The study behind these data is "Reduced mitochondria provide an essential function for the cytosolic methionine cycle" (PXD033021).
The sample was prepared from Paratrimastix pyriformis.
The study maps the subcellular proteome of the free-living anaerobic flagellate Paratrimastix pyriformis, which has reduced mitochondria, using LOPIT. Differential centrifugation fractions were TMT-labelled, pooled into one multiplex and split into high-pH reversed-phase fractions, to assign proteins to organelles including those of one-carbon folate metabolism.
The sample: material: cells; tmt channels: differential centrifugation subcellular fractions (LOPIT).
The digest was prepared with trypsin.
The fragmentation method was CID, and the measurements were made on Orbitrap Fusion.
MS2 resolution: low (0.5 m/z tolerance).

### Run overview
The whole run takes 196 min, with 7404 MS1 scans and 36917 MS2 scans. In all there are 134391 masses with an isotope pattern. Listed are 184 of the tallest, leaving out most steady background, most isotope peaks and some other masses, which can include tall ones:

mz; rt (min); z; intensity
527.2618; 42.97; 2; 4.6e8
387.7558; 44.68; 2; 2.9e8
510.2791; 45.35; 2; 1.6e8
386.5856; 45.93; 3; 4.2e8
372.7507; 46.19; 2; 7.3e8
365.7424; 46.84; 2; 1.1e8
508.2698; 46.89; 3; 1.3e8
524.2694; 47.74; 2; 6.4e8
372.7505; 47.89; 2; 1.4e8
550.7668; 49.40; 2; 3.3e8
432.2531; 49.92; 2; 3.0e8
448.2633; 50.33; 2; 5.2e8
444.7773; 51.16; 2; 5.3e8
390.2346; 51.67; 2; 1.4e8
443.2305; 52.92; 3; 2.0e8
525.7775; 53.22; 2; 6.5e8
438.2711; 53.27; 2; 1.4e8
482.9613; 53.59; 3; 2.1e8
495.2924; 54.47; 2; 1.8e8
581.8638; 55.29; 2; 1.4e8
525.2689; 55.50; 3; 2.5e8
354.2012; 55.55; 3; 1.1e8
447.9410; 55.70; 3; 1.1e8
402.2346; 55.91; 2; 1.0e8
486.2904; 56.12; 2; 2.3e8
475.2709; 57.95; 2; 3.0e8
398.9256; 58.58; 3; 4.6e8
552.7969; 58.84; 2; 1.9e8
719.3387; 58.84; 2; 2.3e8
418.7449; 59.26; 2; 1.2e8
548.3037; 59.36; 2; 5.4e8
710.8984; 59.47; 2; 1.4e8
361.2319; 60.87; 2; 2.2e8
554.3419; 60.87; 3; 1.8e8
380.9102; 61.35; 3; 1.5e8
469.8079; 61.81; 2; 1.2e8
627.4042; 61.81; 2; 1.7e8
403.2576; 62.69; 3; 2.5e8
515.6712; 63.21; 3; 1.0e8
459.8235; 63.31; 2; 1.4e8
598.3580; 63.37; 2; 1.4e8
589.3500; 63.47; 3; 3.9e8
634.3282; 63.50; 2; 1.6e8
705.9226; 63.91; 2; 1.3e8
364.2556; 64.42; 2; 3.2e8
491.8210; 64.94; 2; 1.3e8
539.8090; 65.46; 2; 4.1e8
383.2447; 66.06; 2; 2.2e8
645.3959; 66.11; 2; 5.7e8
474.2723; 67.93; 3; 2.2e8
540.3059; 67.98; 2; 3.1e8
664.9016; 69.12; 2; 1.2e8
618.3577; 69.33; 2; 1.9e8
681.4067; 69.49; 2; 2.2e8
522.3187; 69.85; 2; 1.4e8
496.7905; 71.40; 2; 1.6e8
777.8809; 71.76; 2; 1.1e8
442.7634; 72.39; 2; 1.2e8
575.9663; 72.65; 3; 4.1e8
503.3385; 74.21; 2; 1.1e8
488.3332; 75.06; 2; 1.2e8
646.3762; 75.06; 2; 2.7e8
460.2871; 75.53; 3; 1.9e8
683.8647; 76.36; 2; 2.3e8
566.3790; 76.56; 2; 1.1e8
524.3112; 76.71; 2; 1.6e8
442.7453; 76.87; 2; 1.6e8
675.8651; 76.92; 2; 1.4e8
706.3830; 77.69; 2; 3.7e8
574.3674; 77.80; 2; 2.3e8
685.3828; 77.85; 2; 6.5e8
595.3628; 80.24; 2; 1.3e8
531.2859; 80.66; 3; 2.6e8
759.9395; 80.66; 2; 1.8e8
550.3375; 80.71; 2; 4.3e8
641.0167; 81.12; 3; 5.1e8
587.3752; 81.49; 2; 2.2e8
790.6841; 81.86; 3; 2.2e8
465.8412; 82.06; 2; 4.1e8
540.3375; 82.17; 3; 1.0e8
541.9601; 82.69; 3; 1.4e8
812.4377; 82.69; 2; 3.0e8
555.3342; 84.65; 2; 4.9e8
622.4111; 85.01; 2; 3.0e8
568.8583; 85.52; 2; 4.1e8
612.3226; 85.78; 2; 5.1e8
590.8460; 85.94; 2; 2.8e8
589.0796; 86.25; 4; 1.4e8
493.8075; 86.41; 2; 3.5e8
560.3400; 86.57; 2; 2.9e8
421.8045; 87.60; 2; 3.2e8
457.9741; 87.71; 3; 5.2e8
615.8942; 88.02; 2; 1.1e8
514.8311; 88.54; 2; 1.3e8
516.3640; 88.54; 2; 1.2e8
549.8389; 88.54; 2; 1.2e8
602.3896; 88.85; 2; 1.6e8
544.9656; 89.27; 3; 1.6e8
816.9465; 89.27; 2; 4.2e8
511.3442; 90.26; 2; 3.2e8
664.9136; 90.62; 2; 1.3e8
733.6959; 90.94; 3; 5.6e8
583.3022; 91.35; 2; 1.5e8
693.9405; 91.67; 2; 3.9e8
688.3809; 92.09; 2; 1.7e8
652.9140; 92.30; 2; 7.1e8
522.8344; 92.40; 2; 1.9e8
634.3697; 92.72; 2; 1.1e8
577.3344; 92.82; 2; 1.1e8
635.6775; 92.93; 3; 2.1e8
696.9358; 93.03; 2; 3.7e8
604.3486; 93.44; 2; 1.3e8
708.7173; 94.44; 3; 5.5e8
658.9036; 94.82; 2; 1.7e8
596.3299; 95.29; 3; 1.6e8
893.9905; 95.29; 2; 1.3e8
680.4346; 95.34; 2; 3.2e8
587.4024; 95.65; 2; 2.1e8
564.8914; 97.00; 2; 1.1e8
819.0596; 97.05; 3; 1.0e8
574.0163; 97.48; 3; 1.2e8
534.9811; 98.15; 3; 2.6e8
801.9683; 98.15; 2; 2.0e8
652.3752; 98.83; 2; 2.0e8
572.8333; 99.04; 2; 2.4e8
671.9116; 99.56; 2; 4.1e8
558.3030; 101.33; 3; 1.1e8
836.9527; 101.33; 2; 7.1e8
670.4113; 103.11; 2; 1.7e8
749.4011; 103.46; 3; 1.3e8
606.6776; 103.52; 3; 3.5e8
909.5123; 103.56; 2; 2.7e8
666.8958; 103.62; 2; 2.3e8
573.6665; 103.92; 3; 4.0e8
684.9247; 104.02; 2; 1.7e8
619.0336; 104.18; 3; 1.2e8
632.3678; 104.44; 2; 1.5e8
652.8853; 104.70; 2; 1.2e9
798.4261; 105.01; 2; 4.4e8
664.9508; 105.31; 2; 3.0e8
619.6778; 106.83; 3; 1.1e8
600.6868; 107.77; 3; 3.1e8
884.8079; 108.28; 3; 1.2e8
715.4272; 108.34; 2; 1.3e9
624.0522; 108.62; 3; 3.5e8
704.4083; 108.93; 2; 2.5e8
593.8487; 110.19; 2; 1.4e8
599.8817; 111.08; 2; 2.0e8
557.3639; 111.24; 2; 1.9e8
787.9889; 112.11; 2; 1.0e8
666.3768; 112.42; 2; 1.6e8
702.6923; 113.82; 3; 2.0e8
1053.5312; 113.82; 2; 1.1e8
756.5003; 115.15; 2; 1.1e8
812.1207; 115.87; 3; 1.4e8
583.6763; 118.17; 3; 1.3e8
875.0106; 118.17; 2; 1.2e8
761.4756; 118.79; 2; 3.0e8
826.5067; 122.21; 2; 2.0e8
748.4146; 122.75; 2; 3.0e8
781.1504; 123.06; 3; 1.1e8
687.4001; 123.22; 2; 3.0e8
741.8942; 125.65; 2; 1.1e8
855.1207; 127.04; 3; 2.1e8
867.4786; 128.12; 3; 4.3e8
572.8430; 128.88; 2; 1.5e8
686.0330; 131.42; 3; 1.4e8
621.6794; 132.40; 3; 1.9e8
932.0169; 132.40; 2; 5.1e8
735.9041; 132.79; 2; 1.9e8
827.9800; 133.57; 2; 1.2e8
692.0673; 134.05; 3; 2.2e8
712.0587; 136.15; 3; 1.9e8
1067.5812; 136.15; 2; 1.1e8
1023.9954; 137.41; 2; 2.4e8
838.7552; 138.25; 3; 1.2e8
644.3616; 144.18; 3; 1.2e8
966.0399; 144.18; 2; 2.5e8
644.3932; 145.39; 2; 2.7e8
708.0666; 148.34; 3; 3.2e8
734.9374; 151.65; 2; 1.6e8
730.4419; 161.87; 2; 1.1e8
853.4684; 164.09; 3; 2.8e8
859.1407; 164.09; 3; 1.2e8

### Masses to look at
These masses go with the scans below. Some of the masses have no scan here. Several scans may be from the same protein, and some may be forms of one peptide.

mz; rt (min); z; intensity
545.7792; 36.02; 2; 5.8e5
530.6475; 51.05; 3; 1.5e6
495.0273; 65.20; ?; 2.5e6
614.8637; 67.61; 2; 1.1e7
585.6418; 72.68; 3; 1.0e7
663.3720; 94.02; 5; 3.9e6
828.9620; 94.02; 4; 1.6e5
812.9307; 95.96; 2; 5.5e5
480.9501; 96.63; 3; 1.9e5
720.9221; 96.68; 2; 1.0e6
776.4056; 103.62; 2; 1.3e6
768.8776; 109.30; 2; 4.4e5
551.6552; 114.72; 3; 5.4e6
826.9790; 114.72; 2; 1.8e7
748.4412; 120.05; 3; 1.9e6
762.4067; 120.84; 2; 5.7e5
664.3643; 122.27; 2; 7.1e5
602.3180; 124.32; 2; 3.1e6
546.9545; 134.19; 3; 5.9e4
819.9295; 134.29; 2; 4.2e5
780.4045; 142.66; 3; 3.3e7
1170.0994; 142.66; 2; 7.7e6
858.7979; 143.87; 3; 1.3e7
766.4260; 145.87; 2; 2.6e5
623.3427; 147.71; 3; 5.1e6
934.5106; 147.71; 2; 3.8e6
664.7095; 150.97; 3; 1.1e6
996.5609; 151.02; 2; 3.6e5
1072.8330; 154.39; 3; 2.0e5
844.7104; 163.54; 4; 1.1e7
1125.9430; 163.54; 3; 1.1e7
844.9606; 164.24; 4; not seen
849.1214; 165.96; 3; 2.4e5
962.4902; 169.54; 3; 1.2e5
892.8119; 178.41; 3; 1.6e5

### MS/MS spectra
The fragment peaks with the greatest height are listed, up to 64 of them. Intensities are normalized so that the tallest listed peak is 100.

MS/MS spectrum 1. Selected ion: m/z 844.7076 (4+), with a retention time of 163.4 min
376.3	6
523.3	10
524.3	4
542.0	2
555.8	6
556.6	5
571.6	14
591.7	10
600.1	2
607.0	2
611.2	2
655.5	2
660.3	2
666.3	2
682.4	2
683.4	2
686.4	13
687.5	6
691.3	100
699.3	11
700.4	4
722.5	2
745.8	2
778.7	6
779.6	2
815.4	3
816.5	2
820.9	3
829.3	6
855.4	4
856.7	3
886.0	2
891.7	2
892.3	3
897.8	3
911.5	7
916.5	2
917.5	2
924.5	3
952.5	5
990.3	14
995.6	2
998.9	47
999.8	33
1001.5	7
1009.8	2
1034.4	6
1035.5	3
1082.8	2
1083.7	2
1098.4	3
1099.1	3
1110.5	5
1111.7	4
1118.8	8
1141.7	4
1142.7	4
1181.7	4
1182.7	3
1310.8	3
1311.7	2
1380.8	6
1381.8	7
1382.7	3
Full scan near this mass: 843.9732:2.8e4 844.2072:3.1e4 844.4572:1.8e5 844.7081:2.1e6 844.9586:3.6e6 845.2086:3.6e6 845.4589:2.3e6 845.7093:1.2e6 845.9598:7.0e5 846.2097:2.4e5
Fragment assignments:
376.3,y1 +K(tmt)
523.3,y2 +F
686.4,y3 +Y
815.4,y4 +E
916.5,y5 +T
1141.7,y8 +PGA
571.6,y8++
998.9,y16++
699.3,b4
924.5,b7 +PAG
1110.5,b8 +W
1181.7,b9 +A
591.7,b9++
1380.8,b11 +QA
691.3,b11++
682.4,b4-NH3
524.3,y2 iso1
687.5,y3 iso1
700.4,b4 iso1
816.5,y4 iso1
1111.7,b8 iso1
1182.7,b9 iso1
Assignment: (tmt)-QIEVPAGWAQAPLETPVFAPGATEYFK(tmt)
P(correct): 99%
Alternatives: none found
Protein: Pyruvate:ferredoxin oxidoreductase (PAPYR_12211, A0ABQ8U3W5)

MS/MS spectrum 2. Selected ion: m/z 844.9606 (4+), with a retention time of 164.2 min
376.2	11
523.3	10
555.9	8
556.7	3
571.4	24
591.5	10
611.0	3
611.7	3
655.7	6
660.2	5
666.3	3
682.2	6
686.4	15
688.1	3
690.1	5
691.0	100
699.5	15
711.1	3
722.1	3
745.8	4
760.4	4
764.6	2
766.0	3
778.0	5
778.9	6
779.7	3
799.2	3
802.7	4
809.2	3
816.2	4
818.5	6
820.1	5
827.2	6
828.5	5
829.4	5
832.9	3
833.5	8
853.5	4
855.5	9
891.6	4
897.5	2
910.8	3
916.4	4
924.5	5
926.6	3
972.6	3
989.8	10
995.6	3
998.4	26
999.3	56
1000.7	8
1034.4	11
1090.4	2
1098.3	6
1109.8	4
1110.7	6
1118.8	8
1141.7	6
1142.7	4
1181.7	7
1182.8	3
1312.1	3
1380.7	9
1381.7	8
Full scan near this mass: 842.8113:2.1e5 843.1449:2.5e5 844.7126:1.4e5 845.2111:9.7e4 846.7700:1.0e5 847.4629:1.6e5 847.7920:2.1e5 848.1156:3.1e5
Fragment assignments:
376.2,y1 +K(tmt)
523.3,y2 +F
686.4,y3 +Y
916.4,y5 +TE
1141.7,y8 +PGA
571.4,y8++
998.4,y16++
1034.4,y17++ +A
1098.3,y18++ +Q
699.5,b4
924.5,b7 +PAG
1110.7,b8 +W
555.9,b8++
1181.7,b9 +A
591.5,b9++
1380.7,b11 +QA
691.0,b11++
989.8,y16-H2O++ or y16-NH3++
1142.7,y8 iso1
1182.8,b9 iso1
1381.7,b11 iso1
Assignment: (tmt)-QIEVPAGWAQAPLETPVFAPGATEYFK(tmt) as its M+1 isotope
P(correct): 98%
Alternatives: none found
Protein: Pyruvate:ferredoxin oxidoreductase (PAPYR_12211, A0ABQ8U3W5)

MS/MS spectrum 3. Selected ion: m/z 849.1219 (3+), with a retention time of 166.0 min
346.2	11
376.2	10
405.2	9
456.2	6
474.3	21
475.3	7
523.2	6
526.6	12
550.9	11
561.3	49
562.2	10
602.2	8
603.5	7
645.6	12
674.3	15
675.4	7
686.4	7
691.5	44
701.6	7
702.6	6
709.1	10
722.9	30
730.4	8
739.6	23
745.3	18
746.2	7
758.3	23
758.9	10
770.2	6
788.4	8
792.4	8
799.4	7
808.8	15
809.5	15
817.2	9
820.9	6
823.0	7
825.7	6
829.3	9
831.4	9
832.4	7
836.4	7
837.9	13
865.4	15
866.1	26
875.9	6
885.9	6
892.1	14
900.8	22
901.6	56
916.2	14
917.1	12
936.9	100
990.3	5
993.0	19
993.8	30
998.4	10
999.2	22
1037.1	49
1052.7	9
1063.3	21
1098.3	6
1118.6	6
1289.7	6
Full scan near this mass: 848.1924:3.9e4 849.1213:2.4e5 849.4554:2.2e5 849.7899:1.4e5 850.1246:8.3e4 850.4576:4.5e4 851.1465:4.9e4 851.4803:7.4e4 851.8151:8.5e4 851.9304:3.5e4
Fragment assignments:
346.2,y3 +NGR
474.3,y4 +Q
561.3,y5 +S
674.3,y6 +L
745.3,y7 +A
730.4,b5
1289.7,b10
808.8,b13++ +LDV
865.4,b14++ +L
900.8,b15++ +A
936.9,b16++ +A
456.2,y4-H2O
799.4,y8-NH3
892.1,b15-H2O++
475.3,y4 iso1
562.2,y5 iso1
675.4,y6 iso1
746.2,y7 iso1
Assignment: (tmt)-EQGSVGEPLYLDVLAALSQNGR
P(correct): 90%
Alternatives: none found
Protein: Pyruvate:ferredoxin oxidoreductase (PAPYR_12211, A0ABQ8U3W5)

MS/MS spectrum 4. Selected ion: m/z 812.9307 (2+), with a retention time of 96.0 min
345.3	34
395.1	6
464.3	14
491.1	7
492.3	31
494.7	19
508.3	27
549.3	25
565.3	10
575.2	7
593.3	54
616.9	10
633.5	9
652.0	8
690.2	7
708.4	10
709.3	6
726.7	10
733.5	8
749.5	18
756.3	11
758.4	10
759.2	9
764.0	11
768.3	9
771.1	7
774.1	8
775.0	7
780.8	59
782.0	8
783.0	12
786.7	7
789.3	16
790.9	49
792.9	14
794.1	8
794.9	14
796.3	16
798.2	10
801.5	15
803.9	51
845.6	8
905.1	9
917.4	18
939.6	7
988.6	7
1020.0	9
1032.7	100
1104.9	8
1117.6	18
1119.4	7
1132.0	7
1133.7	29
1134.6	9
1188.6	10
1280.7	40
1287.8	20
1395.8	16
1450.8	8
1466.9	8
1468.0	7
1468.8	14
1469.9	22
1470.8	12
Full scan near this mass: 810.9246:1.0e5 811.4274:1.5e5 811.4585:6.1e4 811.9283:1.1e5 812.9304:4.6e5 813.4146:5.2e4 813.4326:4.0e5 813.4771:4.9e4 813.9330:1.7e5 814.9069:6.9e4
Fragment assignments:
508.3,y4
708.4,y6 +AE
1032.7,y9 +PVQ
1133.7,y10 +T
1280.7,y11 +F
345.3,b1 +(tmt)-D
492.3,b2 +F
593.3,b3 +T
789.3,b5 +PV
917.4,b6 +Q
988.6,b7 +A
1117.6,b8 +E
1188.6,b9 +A
1287.8,b10 +V
1450.8,b11 +Y
575.2,b3-H2O
464.3,a2
565.3,a3
803.9,precursor-H2O++
1134.6,y10 iso1
Assignment: (tmt)-DFTPVQAEAVYR
P(correct): 99%
Alternatives: none found
Protein: Pyruvate:ferredoxin oxidoreductase (PAPYR_12211, A0ABQ8U3W5)

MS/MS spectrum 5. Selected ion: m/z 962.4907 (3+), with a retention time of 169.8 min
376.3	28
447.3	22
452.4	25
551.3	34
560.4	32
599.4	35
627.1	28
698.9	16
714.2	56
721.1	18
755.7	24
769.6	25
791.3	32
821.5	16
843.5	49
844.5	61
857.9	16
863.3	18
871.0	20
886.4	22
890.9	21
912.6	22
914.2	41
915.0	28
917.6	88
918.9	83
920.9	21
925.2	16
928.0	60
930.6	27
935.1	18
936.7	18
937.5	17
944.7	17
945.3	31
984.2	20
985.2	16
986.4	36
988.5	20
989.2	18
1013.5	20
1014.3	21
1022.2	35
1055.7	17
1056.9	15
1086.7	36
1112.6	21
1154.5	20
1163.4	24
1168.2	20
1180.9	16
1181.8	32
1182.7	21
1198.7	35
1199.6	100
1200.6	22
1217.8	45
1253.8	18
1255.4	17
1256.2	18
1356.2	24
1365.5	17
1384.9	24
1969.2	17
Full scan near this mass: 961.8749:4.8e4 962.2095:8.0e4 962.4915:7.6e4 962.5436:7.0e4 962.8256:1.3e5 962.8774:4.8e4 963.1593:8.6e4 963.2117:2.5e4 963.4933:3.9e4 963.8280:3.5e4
Fragment assignments:
452.4,y3 +NYR
551.3,y4 +V
714.2,y5 +Y
843.5,y6 +E
914.2,y7 +A
1013.5,y8 +V
1112.6,y9 +V
1199.6,y10 +S
1055.7,b9
1154.5,b10 +V
1253.8,b11 +V
1384.9,b12 +M
986.4,b19++
1022.2,b20++ +A
1086.7,b21++ +E
1168.2,b22++ +Y
1217.8,b23++ +V
1356.2,b25++ +NY
928.0,b18-H2O++
1200.6,y10 iso1
Assignment: (tmt)-GAPDATDVVVVMGSASSVVAEYVNYR
P(correct): 99%
Alternatives: none found
Protein: Pyruvate:ferredoxin oxidoreductase (PAPYR_12211, A0ABQ8U3W5)

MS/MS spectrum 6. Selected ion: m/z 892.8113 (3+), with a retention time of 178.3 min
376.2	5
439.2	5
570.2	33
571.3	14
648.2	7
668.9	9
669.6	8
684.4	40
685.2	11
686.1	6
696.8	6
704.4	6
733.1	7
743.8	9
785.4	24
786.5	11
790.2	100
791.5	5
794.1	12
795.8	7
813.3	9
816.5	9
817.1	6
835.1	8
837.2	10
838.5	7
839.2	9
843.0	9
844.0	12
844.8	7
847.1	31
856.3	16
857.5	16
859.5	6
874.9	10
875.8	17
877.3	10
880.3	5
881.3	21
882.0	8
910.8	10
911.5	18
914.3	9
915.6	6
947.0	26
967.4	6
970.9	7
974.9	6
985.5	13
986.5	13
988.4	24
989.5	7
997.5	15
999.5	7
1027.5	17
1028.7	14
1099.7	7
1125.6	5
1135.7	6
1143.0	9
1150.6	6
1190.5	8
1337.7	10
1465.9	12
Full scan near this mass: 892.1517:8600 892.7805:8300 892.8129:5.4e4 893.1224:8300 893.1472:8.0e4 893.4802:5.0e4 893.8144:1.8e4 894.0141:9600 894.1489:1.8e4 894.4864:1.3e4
Fragment assignments:
570.2,y5
684.4,y6 +N
785.4,y7 +T
856.3,y8 +A
985.5,y9 +E
743.8,y13++
882.0,y15++ +IY
914.3,b7
1027.5,b8 +I
1190.5,b9 +Y
1337.7,b10 +F
1465.9,b11 +Q
790.2,b12++ +L
911.5,b14++ +LE
947.0,b15++ +A
997.5,b16++ +T
838.5,y8-H2O
967.4,y9-H2O
816.5,y14-H2O++
999.5,a8
571.3,y5 iso1
685.2,y6 iso1
786.5,y7 iso1
1028.7,b8 iso1
Assignment: (tmt)-GLVDDANIYFQLLEATNPIANR
P(correct): 99%
Alternatives: none found
Protein: Pyruvate:ferredoxin oxidoreductase (PAPYR_12211, A0ABQ8U3W5)

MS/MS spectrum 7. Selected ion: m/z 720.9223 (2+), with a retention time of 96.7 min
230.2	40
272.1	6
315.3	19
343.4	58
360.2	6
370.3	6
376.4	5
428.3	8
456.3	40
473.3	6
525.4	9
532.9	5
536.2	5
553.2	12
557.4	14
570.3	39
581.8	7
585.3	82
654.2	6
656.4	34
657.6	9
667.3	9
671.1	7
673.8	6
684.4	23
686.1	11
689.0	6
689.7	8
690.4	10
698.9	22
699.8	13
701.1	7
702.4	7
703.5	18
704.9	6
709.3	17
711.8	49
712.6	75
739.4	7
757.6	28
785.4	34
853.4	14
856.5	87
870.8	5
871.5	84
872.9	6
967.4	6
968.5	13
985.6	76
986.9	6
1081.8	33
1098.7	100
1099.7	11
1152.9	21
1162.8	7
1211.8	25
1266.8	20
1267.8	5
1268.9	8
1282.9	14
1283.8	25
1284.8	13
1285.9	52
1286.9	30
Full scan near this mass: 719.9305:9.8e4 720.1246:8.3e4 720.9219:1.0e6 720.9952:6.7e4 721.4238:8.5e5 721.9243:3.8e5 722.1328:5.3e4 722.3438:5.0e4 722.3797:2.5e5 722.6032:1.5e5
Against scan 6, the neutral mass is about 1235.58 Da lighter. Shared peaks include that scan's y5, y6, y7, y8 and y9.
Fragment assignments:
360.2,y3 +ANR
473.3,y4 +I
570.3,y5 +P
684.4,y6 +N
785.4,y7 +T
856.5,y8 +A
985.6,y9 +E
1098.7,y10 +L
343.4,b1 +(tmt)-L
456.3,b2 +L
585.3,b3 +E
656.4,b4 +A
757.6,b5 +T
871.5,b6 +N
1081.8,b8 +PI
1152.9,b9 +A
1266.8,b10 +N
272.1,y2-NH3
667.3,y6-NH3
739.4,b5-H2O
853.4,b6-H2O
315.3,a1
428.3,a2
557.4,a3
968.5,b7 or y9-NH3
711.8,precursor-H2O++
657.6,b4 iso1
1099.7,y10 iso1
1267.8,b10 iso1
Assignment: (tmt)-LLEATNPIANR
P(correct): 99%
Alternatives: none found
Protein: Pyruvate:ferredoxin oxidoreductase (PAPYR_12211, A0ABQ8U3W5)

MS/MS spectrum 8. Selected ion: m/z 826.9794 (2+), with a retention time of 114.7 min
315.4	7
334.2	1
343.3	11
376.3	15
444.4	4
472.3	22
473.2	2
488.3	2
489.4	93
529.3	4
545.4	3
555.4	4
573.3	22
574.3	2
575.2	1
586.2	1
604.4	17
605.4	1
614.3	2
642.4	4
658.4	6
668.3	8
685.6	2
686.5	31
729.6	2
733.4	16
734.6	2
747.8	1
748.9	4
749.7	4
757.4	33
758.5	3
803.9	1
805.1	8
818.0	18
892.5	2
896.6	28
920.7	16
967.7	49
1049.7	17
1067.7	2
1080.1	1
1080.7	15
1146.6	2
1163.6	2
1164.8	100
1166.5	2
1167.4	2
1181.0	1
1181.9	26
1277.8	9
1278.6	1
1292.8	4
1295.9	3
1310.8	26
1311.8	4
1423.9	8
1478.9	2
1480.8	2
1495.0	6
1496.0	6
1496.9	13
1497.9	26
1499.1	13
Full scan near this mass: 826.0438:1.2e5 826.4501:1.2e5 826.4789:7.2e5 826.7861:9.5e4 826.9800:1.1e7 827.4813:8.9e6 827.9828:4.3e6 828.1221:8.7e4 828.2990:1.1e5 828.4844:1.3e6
Fragment assignments:
376.3,y1 +K(tmt)
489.4,y2 +L
604.4,y3 +D
733.4,y4 +E
896.6,y5 +Y
967.7,y6 +A
1080.7,y7 +I
1181.9,y8 +T
1310.8,y9 +E
343.3,b1 +(tmt)-I
472.3,b2 +E
573.3,b3 +T
686.5,b4 +I
757.4,b5 +A
920.7,b6 +Y
1049.7,b7 +E
1164.8,b8 +D
1277.8,b9 +L
1163.6,y8-H2O
1292.8,y9-H2O
555.4,b3-H2O
1146.6,b8-H2O
315.4,a1
444.4,a2
545.4,a3
658.4,a4
818.0,precursor-H2O++
473.2,b2 iso1
574.3,b3 iso1
605.4,y3 iso1
758.5,b5 iso1
1311.8,y9 iso1
Assignment: (tmt)-IETIAYEDLK(tmt)
P(correct): 99%
Alternatives: none found
Protein: Pyruvate:ferredoxin oxidoreductase (PAPYR_12211, A0ABQ8U3W5)

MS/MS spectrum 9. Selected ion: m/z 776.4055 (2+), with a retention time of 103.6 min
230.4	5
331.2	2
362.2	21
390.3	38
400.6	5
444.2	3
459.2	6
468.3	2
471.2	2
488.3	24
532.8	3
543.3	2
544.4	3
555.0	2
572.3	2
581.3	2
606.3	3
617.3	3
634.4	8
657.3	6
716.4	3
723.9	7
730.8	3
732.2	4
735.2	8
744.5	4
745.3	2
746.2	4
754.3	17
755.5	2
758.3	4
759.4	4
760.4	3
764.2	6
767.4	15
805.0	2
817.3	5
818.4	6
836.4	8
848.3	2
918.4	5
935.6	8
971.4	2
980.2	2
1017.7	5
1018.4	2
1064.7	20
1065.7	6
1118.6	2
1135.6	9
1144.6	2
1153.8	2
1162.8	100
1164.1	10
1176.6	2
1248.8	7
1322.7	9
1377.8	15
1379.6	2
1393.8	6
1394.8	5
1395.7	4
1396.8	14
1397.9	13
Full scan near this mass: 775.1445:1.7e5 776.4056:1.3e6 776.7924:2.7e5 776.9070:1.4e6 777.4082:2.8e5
Fragment assignments:
488.3,y4
716.4,y6 +VE
1162.8,y10
390.3,b1 +(tmt)-C(cam)
634.4,b3 +PF
735.2,b4 +T
836.4,b5 +T
935.6,b6 +V
1064.7,b7 +E
1135.6,b8 +A
1248.8,b9 +L
1377.8,b10 +E
471.2,y4-NH3
1144.6,y10-H2O
818.4,b5-H2O
362.2,a1
459.2,a2
606.3,a3
767.4,precursor-H2O++
Assignment: (tmt)-C(cam)PFTTVEALER
P(correct): 99%
Alternatives: none found
Protein: Pyruvate:ferredoxin oxidoreductase (PAPYR_12211, A0ABQ8U3W5)

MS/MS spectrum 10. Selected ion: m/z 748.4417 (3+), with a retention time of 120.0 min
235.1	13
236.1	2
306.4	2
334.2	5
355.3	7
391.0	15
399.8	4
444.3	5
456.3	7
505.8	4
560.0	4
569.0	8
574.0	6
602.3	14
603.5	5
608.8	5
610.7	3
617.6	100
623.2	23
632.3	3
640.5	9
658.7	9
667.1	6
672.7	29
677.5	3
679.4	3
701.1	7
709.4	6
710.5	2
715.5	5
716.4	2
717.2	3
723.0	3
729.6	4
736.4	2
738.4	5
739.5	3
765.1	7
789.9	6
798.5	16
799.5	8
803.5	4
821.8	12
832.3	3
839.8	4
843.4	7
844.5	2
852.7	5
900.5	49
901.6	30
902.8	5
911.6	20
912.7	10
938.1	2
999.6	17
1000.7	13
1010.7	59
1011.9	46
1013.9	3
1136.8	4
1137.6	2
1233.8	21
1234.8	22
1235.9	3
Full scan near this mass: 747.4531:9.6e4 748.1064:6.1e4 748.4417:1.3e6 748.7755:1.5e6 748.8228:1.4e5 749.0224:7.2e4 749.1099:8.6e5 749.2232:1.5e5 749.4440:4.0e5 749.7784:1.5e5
Fragment assignments:
602.3,y6
715.5,y7 +L
843.4,y9 +GA
999.6,y11 +VG
569.0,y12++ +H
1233.8,y13 +P
617.6,y13++
667.1,y14++ +V
444.3,b2 +(tmt)-TL
640.5,b4 +PV
798.5,b6 +SA
911.6,b7 +L
1010.7,b8 +V
623.2,b10++ +PH
672.7,b11++ +V
701.1,b12++ +G
729.6,b13++ +G
765.1,b14++ +A
821.8,b15++ +L
709.4,b5-H2O
900.5,y10 or y19++
710.5,b5-H2O iso1
716.4,y7 iso1
799.5,b6 iso1
844.5,y9 iso1
912.7,b7 iso1
1000.7,y11 iso1
1011.9,b8 iso1
Assignment: (tmt)-TLPVSALVPHVGGALPTATGR
P(correct): 99%
Alternatives: none found
Protein: Pyruvate:ferredoxin oxidoreductase (PAPYR_12211, A0ABQ8U3W5)

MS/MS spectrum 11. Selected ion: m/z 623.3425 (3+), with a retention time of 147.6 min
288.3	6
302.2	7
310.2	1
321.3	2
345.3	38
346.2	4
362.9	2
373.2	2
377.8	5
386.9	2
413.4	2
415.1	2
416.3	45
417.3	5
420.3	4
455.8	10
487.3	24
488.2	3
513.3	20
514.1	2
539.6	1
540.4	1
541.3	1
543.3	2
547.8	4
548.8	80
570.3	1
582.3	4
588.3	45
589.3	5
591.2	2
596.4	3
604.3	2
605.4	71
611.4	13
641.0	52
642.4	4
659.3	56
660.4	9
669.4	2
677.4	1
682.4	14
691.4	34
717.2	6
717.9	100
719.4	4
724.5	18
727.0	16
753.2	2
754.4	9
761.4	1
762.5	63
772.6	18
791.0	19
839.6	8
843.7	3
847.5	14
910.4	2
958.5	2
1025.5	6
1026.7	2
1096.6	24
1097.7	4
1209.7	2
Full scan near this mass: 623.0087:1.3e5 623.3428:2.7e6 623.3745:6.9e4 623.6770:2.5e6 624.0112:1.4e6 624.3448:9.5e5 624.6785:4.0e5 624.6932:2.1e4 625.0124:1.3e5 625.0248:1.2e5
Fragment assignments:
288.3,y2 +LR
345.3,y3 +G
416.3,y4 +A
487.3,y5 +A
588.3,y6 +T
659.3,y7 +A
772.6,y8 +I
386.9,y8++
843.7,y9 +A
540.4,b2 +(tmt)-FY
611.4,b3 +A
724.5,b4 +I
839.6,b5 +D
455.8,b6++ +A
1025.5,b7 +D
513.3,b7++
1096.6,b8 +A
548.8,b8++
1209.7,b9 +I
605.4,b9++
641.0,b10++ +A
691.4,b11++ +T
727.0,b12++ +A
762.5,b13++ +A
791.0,b14++ +G
847.5,b15++ +L
642.4,y7-NH3
377.8,y8-H2O++
596.4,b9-H2O++
682.4,b11-H2O++
717.9,b12-H2O++
417.3,y4 iso1
488.2,y5 iso1
589.3,y6 iso1
660.4,y7 iso1
1026.7,b7 iso1
1097.7,b8 iso1
Assignment: (tmt)-FYAIDADAIATAAGLR
P(correct): 99%
Alternatives: none found
Protein: Pyruvate:ferredoxin oxidoreductase (PAPYR_12211, A0ABQ8U3W5)

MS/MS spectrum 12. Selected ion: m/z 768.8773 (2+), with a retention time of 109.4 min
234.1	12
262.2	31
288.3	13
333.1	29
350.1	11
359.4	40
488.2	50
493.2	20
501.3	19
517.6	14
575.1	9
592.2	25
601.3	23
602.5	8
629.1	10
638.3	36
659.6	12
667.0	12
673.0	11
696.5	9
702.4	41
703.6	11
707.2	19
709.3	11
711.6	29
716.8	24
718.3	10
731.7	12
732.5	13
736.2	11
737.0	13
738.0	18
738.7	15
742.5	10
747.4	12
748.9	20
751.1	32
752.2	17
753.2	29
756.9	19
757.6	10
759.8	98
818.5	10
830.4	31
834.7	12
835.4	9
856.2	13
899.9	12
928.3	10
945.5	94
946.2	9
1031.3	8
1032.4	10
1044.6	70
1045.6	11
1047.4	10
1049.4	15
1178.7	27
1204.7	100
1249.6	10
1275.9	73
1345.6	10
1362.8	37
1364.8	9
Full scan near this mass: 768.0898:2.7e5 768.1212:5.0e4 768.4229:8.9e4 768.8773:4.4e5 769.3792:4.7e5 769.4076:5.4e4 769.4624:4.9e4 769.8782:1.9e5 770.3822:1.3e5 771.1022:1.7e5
Fragment assignments:
288.3,y2 +LR
359.4,y3 +A
488.2,y4 +E
601.3,y5 +L
702.4,y6 +T
830.4,y7 +Q
945.5,y8 +D
1044.6,y9 +V
1204.7,y10 +C(cam)
1275.9,y11 +A
638.3,y11++
262.2,b2 +NF
333.1,b3 +A
493.2,b4 +C(cam)
592.2,b5 +V
707.2,b6 +D
835.4,b7 +Q
1049.4,b9 +TL
1178.7,b10 +E
1249.6,b11 +A
1362.8,b12 +L
575.1,b5-NH3
1031.3,b9-H2O
1032.4,b9-NH3
1345.6,b12-NH3
234.1,a2
759.8,precursor-H2O++
1045.6,y9 iso1
Assignment: NFAC(cam)VDQTLEALR
P(correct): 99%
Alternatives: none found
Protein: Pyruvate:ferredoxin oxidoreductase (PAPYR_12211, A0ABQ8U3W5)

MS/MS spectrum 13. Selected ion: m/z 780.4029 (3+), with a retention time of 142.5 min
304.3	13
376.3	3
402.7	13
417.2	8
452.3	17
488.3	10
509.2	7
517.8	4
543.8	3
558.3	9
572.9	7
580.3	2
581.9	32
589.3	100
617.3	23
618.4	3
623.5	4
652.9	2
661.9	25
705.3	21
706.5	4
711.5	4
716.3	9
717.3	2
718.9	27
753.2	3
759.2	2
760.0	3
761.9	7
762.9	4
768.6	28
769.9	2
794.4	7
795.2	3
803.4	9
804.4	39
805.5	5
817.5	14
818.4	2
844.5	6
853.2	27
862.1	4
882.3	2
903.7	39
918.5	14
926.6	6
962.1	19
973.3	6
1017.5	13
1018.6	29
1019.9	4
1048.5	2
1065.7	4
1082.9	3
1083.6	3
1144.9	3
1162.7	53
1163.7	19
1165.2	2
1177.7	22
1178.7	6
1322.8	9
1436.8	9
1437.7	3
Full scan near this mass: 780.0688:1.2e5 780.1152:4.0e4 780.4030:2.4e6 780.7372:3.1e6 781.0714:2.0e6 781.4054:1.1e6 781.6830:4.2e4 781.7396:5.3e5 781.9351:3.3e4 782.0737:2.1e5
Against scan 9, this peptide measures about 787.39 Da heavier. Shared peaks include scan 9's y4, y6 and y10. Shifted by that mass: scan 9's b1 to 1177.7 (b9 here).
Fragment assignments:
304.3,y2 +ER
417.2,y3 +L
488.3,y4 +A
617.3,y5 +E
716.3,y6 +V
817.5,y7 +T
918.5,y8 +T
1065.7,y9 +F
1162.7,y10 +P
581.9,y10++
1322.8,y11 +C(cam)
661.9,y11++
1436.8,y12 +N
718.9,y12++
768.6,y13++ +V
558.3,b4
705.3,b5 +F
804.4,b6 +V
402.7,b6++
903.7,b7 +V
452.3,b7++
1017.5,b8 +N
1177.7,b9 +C(cam)
589.3,b9++
711.5,b11++ +PF
761.9,b12++ +T
862.1,b14++ +TV
926.6,b15++ +E
962.1,b16++ +A
1018.6,b17++ +L
572.9,y10-H2O++
803.4,b13-H2O++
853.2,b14-H2O++
618.4,y5 iso1
706.5,b5 iso1
717.3,y6 iso1
805.5,b6 iso1
818.4,y7 iso1
1163.7,y10 iso1
1178.7,b9 iso1
1437.7,y12 iso1
Assignment: (tmt)-DGGVFVVNC(cam)PFTTVEALER
P(correct): 99%
Alternatives: none found
Protein: Pyruvate:ferredoxin oxidoreductase (PAPYR_12211, A0ABQ8U3W5)

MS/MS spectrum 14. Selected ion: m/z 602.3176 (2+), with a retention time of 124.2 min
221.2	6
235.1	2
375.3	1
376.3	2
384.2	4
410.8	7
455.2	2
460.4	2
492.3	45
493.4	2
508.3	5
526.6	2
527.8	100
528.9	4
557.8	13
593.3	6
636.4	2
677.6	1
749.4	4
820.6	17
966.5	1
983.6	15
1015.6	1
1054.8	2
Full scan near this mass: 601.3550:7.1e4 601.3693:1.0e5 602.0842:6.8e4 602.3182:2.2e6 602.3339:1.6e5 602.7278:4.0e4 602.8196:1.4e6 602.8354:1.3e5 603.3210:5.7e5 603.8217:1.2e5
Fragment assignments:
221.2,y2 +AM
384.2,y3 +Y
636.4,b4
749.4,b5 +I
820.6,b6 +A
983.6,b7 +Y
1054.8,b8 +A
593.3,precursor-H2O++
Assignment: (tmt)-AATYIAYAM
P(correct): 99%
Alternatives: none found
Protein: Pyruvate:ferredoxin oxidoreductase (PAPYR_12211, A0ABQ8U3W5)

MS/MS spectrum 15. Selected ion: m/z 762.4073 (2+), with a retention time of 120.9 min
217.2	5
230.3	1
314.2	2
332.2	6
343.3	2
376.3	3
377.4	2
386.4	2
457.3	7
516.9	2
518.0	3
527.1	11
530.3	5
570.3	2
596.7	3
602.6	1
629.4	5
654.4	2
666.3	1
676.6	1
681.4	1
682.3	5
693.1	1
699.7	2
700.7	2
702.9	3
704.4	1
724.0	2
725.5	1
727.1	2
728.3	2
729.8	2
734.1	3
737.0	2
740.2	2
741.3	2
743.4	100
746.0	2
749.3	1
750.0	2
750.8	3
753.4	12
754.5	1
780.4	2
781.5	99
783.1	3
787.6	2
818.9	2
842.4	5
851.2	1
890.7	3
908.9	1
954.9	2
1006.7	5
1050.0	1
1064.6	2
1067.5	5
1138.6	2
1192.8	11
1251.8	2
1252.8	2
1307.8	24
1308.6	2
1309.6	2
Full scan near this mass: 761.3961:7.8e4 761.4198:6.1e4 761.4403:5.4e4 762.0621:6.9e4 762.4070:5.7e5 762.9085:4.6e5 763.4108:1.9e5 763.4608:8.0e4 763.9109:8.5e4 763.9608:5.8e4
Fragment assignments:
217.2,y2 +PT
332.2,y3 +D
743.4,y6 +PQW
842.4,y7 +V
1067.5,y9 +PQ
386.4,b2 +(tmt)-GV
457.3,b3 +A
682.3,b5 +PQ
781.5,b6 +V
1006.7,b8 +PQ
1192.8,b9 +W
1307.8,b10 +D
629.4,y5-NH3
654.4,a5
753.4,precursor-H2O++
1308.6,b10 iso1
Assignment: (tmt)-GVAPQVPQWDPT
P(correct): 99%
Alternatives: none found
Protein: Pyruvate:ferredoxin oxidoreductase (PAPYR_12211, A0ABQ8U3W5)

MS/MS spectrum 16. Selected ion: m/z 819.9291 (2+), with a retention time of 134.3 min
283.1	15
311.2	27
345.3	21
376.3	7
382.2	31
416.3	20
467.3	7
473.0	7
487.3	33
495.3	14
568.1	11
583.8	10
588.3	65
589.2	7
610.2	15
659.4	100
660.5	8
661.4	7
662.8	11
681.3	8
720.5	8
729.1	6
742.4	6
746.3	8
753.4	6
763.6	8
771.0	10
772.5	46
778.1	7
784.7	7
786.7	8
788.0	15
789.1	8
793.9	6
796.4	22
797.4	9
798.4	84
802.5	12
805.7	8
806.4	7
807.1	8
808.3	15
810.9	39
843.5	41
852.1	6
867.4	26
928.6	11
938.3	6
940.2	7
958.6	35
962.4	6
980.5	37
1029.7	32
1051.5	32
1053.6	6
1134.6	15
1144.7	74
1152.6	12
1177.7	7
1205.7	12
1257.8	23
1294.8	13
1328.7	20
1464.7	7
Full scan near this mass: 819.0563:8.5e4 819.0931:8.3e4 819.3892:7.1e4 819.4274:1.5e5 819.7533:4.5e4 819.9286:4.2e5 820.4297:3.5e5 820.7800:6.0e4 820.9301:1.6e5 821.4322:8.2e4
Relative to scan 11, this peptide measures about 229.16 Da lighter. Recurring here: that scan's y3, y4, y5, y6, y7, y8 and y9. Shifted by that mass: scan 11's b2 to 311.2, b3 to 382.2, b4 to 495.3, b5 to 610.2, b7 to 796.4.
Fragment assignments:
345.3,y3 +GLR
416.3,y4 +A
487.3,y5 +A
588.3,y6 +T
659.4,y7 +A
772.5,y8 +I
843.5,y9 +A
958.6,y10 +D
1029.7,y11 +A
1144.7,y12 +D
1257.8,y13 +I
1328.7,y14 +A
311.2,b2 +FY
382.2,b3 +A
495.3,b4 +I
610.2,b5 +D
681.3,b6 +A
796.4,b7 +D
867.4,b8 +A
980.5,b9 +I
1051.5,b10 +A
1152.6,b11 +T
1294.8,b13 +AA
1464.7,b15 +GL
962.4,b9-H2O
1134.6,b11-H2O
1205.7,b12-H2O
283.1,a2
467.3,a4
810.9,precursor-H2O++
589.2,y6 iso1
660.5,y7 iso1
797.4,b7 iso1
Assignment: FYAIDADAIATAAGLR
P(correct): 99%
Alternatives: none found
Protein: Pyruvate:ferredoxin oxidoreductase (PAPYR_12211, A0ABQ8U3W5)

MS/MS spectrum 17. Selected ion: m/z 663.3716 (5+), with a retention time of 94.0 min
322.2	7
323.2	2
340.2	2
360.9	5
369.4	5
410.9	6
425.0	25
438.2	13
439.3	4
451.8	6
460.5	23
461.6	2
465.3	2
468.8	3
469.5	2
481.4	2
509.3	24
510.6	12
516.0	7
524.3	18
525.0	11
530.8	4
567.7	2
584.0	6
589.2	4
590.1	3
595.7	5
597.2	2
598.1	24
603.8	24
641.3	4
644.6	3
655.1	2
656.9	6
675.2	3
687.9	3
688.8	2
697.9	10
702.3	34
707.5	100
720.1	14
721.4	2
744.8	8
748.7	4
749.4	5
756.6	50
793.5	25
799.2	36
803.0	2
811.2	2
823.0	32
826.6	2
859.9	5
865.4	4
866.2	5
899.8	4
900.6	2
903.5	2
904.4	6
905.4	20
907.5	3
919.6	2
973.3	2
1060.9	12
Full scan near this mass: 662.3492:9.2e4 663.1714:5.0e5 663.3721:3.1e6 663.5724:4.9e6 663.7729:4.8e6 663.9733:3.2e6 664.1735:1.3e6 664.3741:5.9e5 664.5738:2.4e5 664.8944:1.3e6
Fragment assignments:
322.2,y2 +FR
603.8,y11+++
707.5,y14+++ +PTI
799.2,y16+++ +QF
823.0,y17+++ +A
438.2,b2 +(tmt)-AH
509.3,b3 +A
425.0,b6++ +PNQ
919.6,b7 +A
460.5,b7++
524.3,b8++ +Q
598.1,b9++ +F
702.3,b5-H2O
481.4,a3
439.3,b2 iso1
Assignment: (tmt)-AHAPNQAQFPTIPYK(tmt)PK(tmt)PGMEFR
P(correct): 99%
Alternatives: none found
Protein: Pyruvate:ferredoxin oxidoreductase (PAPYR_12211, A0ABQ8U3W5)

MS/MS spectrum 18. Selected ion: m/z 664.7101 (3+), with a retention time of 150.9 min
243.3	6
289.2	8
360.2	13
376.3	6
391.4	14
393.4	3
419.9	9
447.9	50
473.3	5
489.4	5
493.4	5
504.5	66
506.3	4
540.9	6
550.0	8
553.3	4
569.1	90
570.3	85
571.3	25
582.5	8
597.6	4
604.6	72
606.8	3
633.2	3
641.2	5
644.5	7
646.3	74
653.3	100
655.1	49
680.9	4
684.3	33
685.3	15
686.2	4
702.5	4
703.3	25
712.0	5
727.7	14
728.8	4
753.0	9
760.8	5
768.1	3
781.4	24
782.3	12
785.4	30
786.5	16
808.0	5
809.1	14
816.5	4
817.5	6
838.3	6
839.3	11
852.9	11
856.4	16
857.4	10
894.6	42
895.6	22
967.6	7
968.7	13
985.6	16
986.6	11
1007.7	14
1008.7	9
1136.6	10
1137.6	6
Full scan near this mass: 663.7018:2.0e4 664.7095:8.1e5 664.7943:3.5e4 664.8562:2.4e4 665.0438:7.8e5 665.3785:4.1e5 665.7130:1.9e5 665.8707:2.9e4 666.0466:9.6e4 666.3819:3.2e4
Relative to scan 7, the neutral mass is about 551.28 Da heavier. Shared peaks include scan 7's y3, y4, y5, y6, y7, y8 and y9. Moved by the same mass: scan 7's b1 to 894.6 (b5 here), b2 to 1007.7 (b6 here), b3 to 1136.6 (b7 here).
Fragment assignments:
289.2,y2 +NR
360.2,y3 +A
473.3,y4 +I
570.3,y5 +P
684.3,y6 +N
785.4,y7 +T
393.4,y7++
856.4,y8 +A
985.6,y9 +E
493.4,y9++
550.0,y10++ +L
506.3,b2 +(tmt)-IY
653.3,b3 +F
781.4,b4 +Q
391.4,b4++
894.6,b5 +L
447.9,b5++
1007.7,b6 +L
504.5,b6++
1136.6,b7 +E
569.1,b7++
604.6,b8++ +A
655.1,b9++ +T
712.0,b10++ +N
852.9,b13++ +PIA
553.3,y5-NH3
419.9,y8-H2O++
540.9,y10-H2O++
808.0,b12-H2O++
703.3,b10-H2O++ or b10-NH3++
571.3,y5 iso1
685.3,y6 iso1
782.3,b4 iso1
786.5,y7 iso1
857.4,y8 iso1
895.6,b5 iso1
986.6,y9 iso1
1008.7,b6 iso1
1137.6,b7 iso1
Assignment: (tmt)-IYFQLLEATNPIANR
P(correct): 99%
Alternatives: none found
Protein: Pyruvate:ferredoxin oxidoreductase (PAPYR_12211, A0ABQ8U3W5)

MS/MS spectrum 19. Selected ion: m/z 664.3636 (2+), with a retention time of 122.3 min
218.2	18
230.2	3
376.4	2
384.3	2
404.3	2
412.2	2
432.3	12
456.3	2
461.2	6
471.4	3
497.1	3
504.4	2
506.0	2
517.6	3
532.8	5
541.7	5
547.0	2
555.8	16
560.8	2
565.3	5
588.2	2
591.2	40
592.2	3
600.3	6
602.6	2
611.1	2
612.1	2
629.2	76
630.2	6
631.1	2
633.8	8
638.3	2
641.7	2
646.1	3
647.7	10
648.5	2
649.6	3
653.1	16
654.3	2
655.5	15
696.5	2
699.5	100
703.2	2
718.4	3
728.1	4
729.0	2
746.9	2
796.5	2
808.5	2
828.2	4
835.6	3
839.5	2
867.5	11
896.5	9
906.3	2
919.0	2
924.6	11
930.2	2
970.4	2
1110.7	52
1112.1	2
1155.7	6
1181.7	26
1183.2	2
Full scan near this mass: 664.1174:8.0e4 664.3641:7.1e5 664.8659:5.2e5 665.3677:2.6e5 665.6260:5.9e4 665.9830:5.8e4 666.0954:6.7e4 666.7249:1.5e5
Relative to scan 1, the neutral mass is about 2048.09 Da lighter. Shared peaks include scan 1's b4, b7, b8 and b9.
Fragment assignments:
218.2,y2 +AQ
404.3,y3 +W
461.2,y4 +G
629.2,y6 +PA
471.4,b2 +(tmt)-QI
600.3,b3 +E
699.5,b4 +V
796.5,b5 +P
867.5,b6 +A
924.6,b7 +G
1110.7,b8 +W
1181.7,b9 +A
655.5,precursor-H2O++
630.2,y6 iso1
Assignment: (tmt)-QIEVPAGWAQ
P(correct): 99%
Alternatives: none found
Protein: Pyruvate:ferredoxin oxidoreductase (PAPYR_12211, A0ABQ8U3W5)

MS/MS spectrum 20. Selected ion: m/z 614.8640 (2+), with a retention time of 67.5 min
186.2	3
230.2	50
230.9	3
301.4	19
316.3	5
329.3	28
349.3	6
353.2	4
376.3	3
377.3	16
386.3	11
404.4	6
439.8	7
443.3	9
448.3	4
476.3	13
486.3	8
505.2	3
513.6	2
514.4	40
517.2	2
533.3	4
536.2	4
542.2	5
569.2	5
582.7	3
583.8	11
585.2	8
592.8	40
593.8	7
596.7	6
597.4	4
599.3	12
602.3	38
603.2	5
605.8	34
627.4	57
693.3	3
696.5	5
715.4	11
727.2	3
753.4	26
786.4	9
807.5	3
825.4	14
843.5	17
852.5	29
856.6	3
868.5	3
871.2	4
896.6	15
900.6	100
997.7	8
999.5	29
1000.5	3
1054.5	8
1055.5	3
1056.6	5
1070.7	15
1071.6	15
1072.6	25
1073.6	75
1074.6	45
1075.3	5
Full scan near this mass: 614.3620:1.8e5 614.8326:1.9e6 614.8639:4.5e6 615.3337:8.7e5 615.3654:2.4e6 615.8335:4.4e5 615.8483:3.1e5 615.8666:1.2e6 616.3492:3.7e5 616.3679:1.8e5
Against scan 10, the neutral mass is about 1014.59 Da lighter. Shared peaks include scan 10's y6, y7 and y9.
Fragment assignments:
404.4,y4
602.3,y6 +PT
715.4,y7 +L
786.4,y8 +A
843.5,y9 +G
900.6,y10 +G
329.3,b1 +(tmt)-V
386.3,b2 +G
443.3,b3 +G
514.4,b4 +A
627.4,b5 +L
896.6,b8 +PTA
997.7,b9 +T
1054.5,b10 +G
316.3,y3-NH3
807.5,b7-H2O
301.4,a1
486.3,a4
696.5,a6
868.5,a8
825.4,b7 or y9-H2O
605.8,precursor-H2O++
603.2,y6 iso1
1055.5,b10 iso1
Assignment: (tmt)-VGGALPTATGR
P(correct): 99%
Alternatives: none found
Protein: Pyruvate:ferredoxin oxidoreductase (PAPYR_12211, A0ABQ8U3W5)

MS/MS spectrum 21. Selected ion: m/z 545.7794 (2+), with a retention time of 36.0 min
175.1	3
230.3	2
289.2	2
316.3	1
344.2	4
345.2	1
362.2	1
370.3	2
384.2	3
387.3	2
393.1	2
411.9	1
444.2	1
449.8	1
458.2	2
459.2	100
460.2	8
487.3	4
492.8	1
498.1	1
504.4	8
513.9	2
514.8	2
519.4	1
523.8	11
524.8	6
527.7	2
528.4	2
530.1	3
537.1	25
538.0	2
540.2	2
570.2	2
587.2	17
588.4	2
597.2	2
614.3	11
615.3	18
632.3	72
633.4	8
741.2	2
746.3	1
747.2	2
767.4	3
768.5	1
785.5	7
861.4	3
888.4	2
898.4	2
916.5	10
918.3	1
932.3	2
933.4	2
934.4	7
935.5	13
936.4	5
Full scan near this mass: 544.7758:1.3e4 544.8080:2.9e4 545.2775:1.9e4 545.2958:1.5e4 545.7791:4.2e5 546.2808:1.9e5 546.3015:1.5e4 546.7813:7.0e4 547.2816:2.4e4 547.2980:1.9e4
Fragment assignments:
175.1,y1 +R
504.4,y4 +PTM
632.3,y5 +Q
344.2,b1 +(tmt)-N
459.2,b2 +D
587.2,b3 +Q
785.5,b5 +PT
916.5,b6 +M
289.2,y2-NH3
487.3,y4-NH3
614.3,y5-H2O
615.3,y5-NH3
767.4,b5-H2O
888.4,a6
460.2,b2 iso1
588.4,b3 iso1
633.4,y5 iso1
768.5,b5-H2O iso1
Assignment: (tmt)-NDQPTMR
P(correct): 99%
Alternatives: none found
Protein: Pyruvate:ferredoxin oxidoreductase (PAPYR_12211, A0ABQ8U3W5)

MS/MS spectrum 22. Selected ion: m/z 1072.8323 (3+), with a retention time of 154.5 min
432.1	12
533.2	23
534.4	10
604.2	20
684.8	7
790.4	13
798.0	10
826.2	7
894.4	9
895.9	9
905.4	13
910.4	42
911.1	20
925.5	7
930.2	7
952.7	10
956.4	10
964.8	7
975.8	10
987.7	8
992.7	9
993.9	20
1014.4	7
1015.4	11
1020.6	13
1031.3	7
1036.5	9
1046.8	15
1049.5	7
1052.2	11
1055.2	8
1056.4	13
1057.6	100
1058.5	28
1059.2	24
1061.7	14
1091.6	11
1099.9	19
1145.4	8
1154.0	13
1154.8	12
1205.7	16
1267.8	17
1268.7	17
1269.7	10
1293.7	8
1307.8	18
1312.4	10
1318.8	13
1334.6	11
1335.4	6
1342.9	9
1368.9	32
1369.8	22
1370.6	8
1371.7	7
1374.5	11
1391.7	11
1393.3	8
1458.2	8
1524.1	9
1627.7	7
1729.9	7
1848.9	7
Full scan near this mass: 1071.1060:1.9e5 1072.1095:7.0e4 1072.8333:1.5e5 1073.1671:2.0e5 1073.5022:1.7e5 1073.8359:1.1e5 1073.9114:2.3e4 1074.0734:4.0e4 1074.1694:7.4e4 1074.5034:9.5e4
Fragment assignments:
533.2,y4
604.2,y5 +A
790.4,y6 +W
905.4,y7 +D
1020.6,y8 +D
1091.6,y9 +A
1205.7,y10 +N
1334.6,y11 +E
1391.7,y12 +G
1848.9,y17
975.8,y18++ +T
1154.0,y21++ +FPI
910.4,b6
1057.6,b7 +F
1267.8,b9 +PI
1368.9,b10 +T
684.8,b10++
1342.9,b23++
1374.5,y12-NH3
432.1,y3 or b2
1393.3,y25++ or b24++
534.4,y4 iso1
1058.5,b7 iso1
1369.8,b10 iso1
Assignment: (tmt)-SDM(ox)AFIFPITPASAMGENADDWATEQR
P(correct): 99%
Alternatives: none found
Protein: Pyruvate:ferredoxin oxidoreductase (PAPYR_12211, A0ABQ8U3W5)

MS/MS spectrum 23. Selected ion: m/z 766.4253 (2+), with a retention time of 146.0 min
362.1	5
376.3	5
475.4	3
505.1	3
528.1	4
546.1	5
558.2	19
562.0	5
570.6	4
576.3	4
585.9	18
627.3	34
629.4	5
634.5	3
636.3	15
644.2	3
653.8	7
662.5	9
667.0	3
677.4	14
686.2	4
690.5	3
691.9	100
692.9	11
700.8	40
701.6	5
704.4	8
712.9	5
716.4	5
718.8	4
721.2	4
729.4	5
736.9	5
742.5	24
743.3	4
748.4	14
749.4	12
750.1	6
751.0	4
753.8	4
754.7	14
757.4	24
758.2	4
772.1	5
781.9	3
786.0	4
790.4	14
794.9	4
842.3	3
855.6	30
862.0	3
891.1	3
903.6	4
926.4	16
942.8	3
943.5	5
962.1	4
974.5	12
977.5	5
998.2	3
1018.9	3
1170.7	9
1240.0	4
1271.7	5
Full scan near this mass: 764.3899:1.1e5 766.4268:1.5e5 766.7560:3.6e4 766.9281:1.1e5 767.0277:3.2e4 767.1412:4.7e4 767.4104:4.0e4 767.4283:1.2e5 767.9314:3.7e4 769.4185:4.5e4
Fragment assignments:
362.1,y3 +TEL
677.4,y6 +ADE
790.4,y7 +I
974.5,y9 +AI
558.2,b3 +(tmt)-NTI
629.4,b4 +A
742.5,b5 +I
855.6,b6 +I
1170.7,b9 +ADE
1271.7,b10 +T
757.4,precursor-H2O++
743.3,b5 iso1
Assignment: (tmt)-NTIAIIADETEL
P(correct): 99%
Alternatives: none found
Protein: Pyruvate:ferredoxin oxidoreductase (PAPYR_12211, A0ABQ8U3W5)

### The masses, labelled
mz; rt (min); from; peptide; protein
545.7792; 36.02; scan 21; (tmt)-NDQPTMR; Pyruvate:ferredoxin oxidoreductase (A0ABQ8U3W5)
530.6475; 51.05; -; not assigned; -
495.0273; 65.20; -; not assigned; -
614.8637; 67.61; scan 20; (tmt)-VGGALPTATGR; Pyruvate:ferredoxin oxidoreductase (A0ABQ8U3W5)
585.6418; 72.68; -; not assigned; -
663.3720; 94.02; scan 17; (tmt)-AHAPNQAQFPTIPYK(tmt)PK(tmt)PGMEFR; Pyruvate:ferredoxin oxidoreductase (A0ABQ8U3W5)
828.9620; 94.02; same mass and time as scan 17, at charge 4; (tmt)-AHAPNQAQFPTIPYK(tmt)PK(tmt)PGMEFR; Pyruvate:ferredoxin oxidoreductase (A0ABQ8U3W5)
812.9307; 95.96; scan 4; (tmt)-DFTPVQAEAVYR; Pyruvate:ferredoxin oxidoreductase (A0ABQ8U3W5)
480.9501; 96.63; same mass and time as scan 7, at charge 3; (tmt)-LLEATNPIANR; Pyruvate:ferredoxin oxidoreductase (A0ABQ8U3W5)
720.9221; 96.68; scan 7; (tmt)-LLEATNPIANR; Pyruvate:ferredoxin oxidoreductase (A0ABQ8U3W5)
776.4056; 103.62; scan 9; (tmt)-C(cam)PFTTVEALER; Pyruvate:ferredoxin oxidoreductase (A0ABQ8U3W5)
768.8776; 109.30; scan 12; NFAC(cam)VDQTLEALR; Pyruvate:ferredoxin oxidoreductase (A0ABQ8U3W5)
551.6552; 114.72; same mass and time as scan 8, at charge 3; (tmt)-IETIAYEDLK(tmt); Pyruvate:ferredoxin oxidoreductase (A0ABQ8U3W5)
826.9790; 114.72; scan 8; (tmt)-IETIAYEDLK(tmt); Pyruvate:ferredoxin oxidoreductase (A0ABQ8U3W5)
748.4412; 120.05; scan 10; (tmt)-TLPVSALVPHVGGALPTATGR; Pyruvate:ferredoxin oxidoreductase (A0ABQ8U3W5)
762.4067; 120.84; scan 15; (tmt)-GVAPQVPQWDPT; Pyruvate:ferredoxin oxidoreductase (A0ABQ8U3W5)
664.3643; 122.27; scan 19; (tmt)-QIEVPAGWAQ; Pyruvate:ferredoxin oxidoreductase (A0ABQ8U3W5)
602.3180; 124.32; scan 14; (tmt)-AATYIAYAM; Pyruvate:ferredoxin oxidoreductase (A0ABQ8U3W5)
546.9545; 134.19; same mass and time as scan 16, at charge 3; FYAIDADAIATAAGLR; Pyruvate:ferredoxin oxidoreductase (A0ABQ8U3W5)
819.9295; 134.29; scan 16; FYAIDADAIATAAGLR; Pyruvate:ferredoxin oxidoreductase (A0ABQ8U3W5)
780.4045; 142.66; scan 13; (tmt)-DGGVFVVNC(cam)PFTTVEALER; Pyruvate:ferredoxin oxidoreductase (A0ABQ8U3W5)
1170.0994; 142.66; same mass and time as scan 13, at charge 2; (tmt)-DGGVFVVNC(cam)PFTTVEALER; Pyruvate:ferredoxin oxidoreductase (A0ABQ8U3W5)
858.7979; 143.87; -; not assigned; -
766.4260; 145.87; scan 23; (tmt)-NTIAIIADETEL; Pyruvate:ferredoxin oxidoreductase (A0ABQ8U3W5)
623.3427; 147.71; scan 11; (tmt)-FYAIDADAIATAAGLR; Pyruvate:ferredoxin oxidoreductase (A0ABQ8U3W5)
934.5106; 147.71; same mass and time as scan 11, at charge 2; (tmt)-FYAIDADAIATAAGLR; Pyruvate:ferredoxin oxidoreductase (A0ABQ8U3W5)
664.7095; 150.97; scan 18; (tmt)-IYFQLLEATNPIANR; Pyruvate:ferredoxin oxidoreductase (A0ABQ8U3W5)
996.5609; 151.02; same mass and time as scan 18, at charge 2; (tmt)-IYFQLLEATNPIANR; Pyruvate:ferredoxin oxidoreductase (A0ABQ8U3W5)
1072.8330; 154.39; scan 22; (tmt)-SDM(ox)AFIFPITPASAMGENADDWATEQR; Pyruvate:ferredoxin oxidoreductase (A0ABQ8U3W5)
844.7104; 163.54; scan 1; (tmt)-QIEVPAGWAQAPLETPVFAPGATEYFK(tmt); Pyruvate:ferredoxin oxidoreductase (A0ABQ8U3W5)
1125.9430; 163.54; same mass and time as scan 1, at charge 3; (tmt)-QIEVPAGWAQAPLETPVFAPGATEYFK(tmt); Pyruvate:ferredoxin oxidoreductase (A0ABQ8U3W5)
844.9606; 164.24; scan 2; (tmt)-QIEVPAGWAQAPLETPVFAPGATEYFK(tmt) as its M+1 isotope; Pyruvate:ferredoxin oxidoreductase (A0ABQ8U3W5)
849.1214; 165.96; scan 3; (tmt)-EQGSVGEPLYLDVLAALSQNGR; Pyruvate:ferredoxin oxidoreductase (A0ABQ8U3W5)
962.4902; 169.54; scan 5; (tmt)-GAPDATDVVVVMGSASSVVAEYVNYR; Pyruvate:ferredoxin oxidoreductase (A0ABQ8U3W5)
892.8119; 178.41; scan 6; (tmt)-GLVDDANIYFQLLEATNPIANR; Pyruvate:ferredoxin oxidoreductase (A0ABQ8U3W5)

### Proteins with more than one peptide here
- Scans 1, 2, 3, 4, 5, 6, 7, 8, 9, 10, 11, 12, 13, 14, 15, 16, 17, 18, 19, 20, 21, 22 and 23: 21 peptides of Pyruvate:ferredoxin oxidoreductase (PAPYR_12211, A0ABQ8U3W5). These scans cover residues 724-759, 894-903, 922-950, 977-1002, 1044-1065, 1082-1093, 1151-1162, 1221-1239, 1256-1271, 1317-1356, 1369-1389, 1394-1405 and 1433-1455 of its 1870 residues.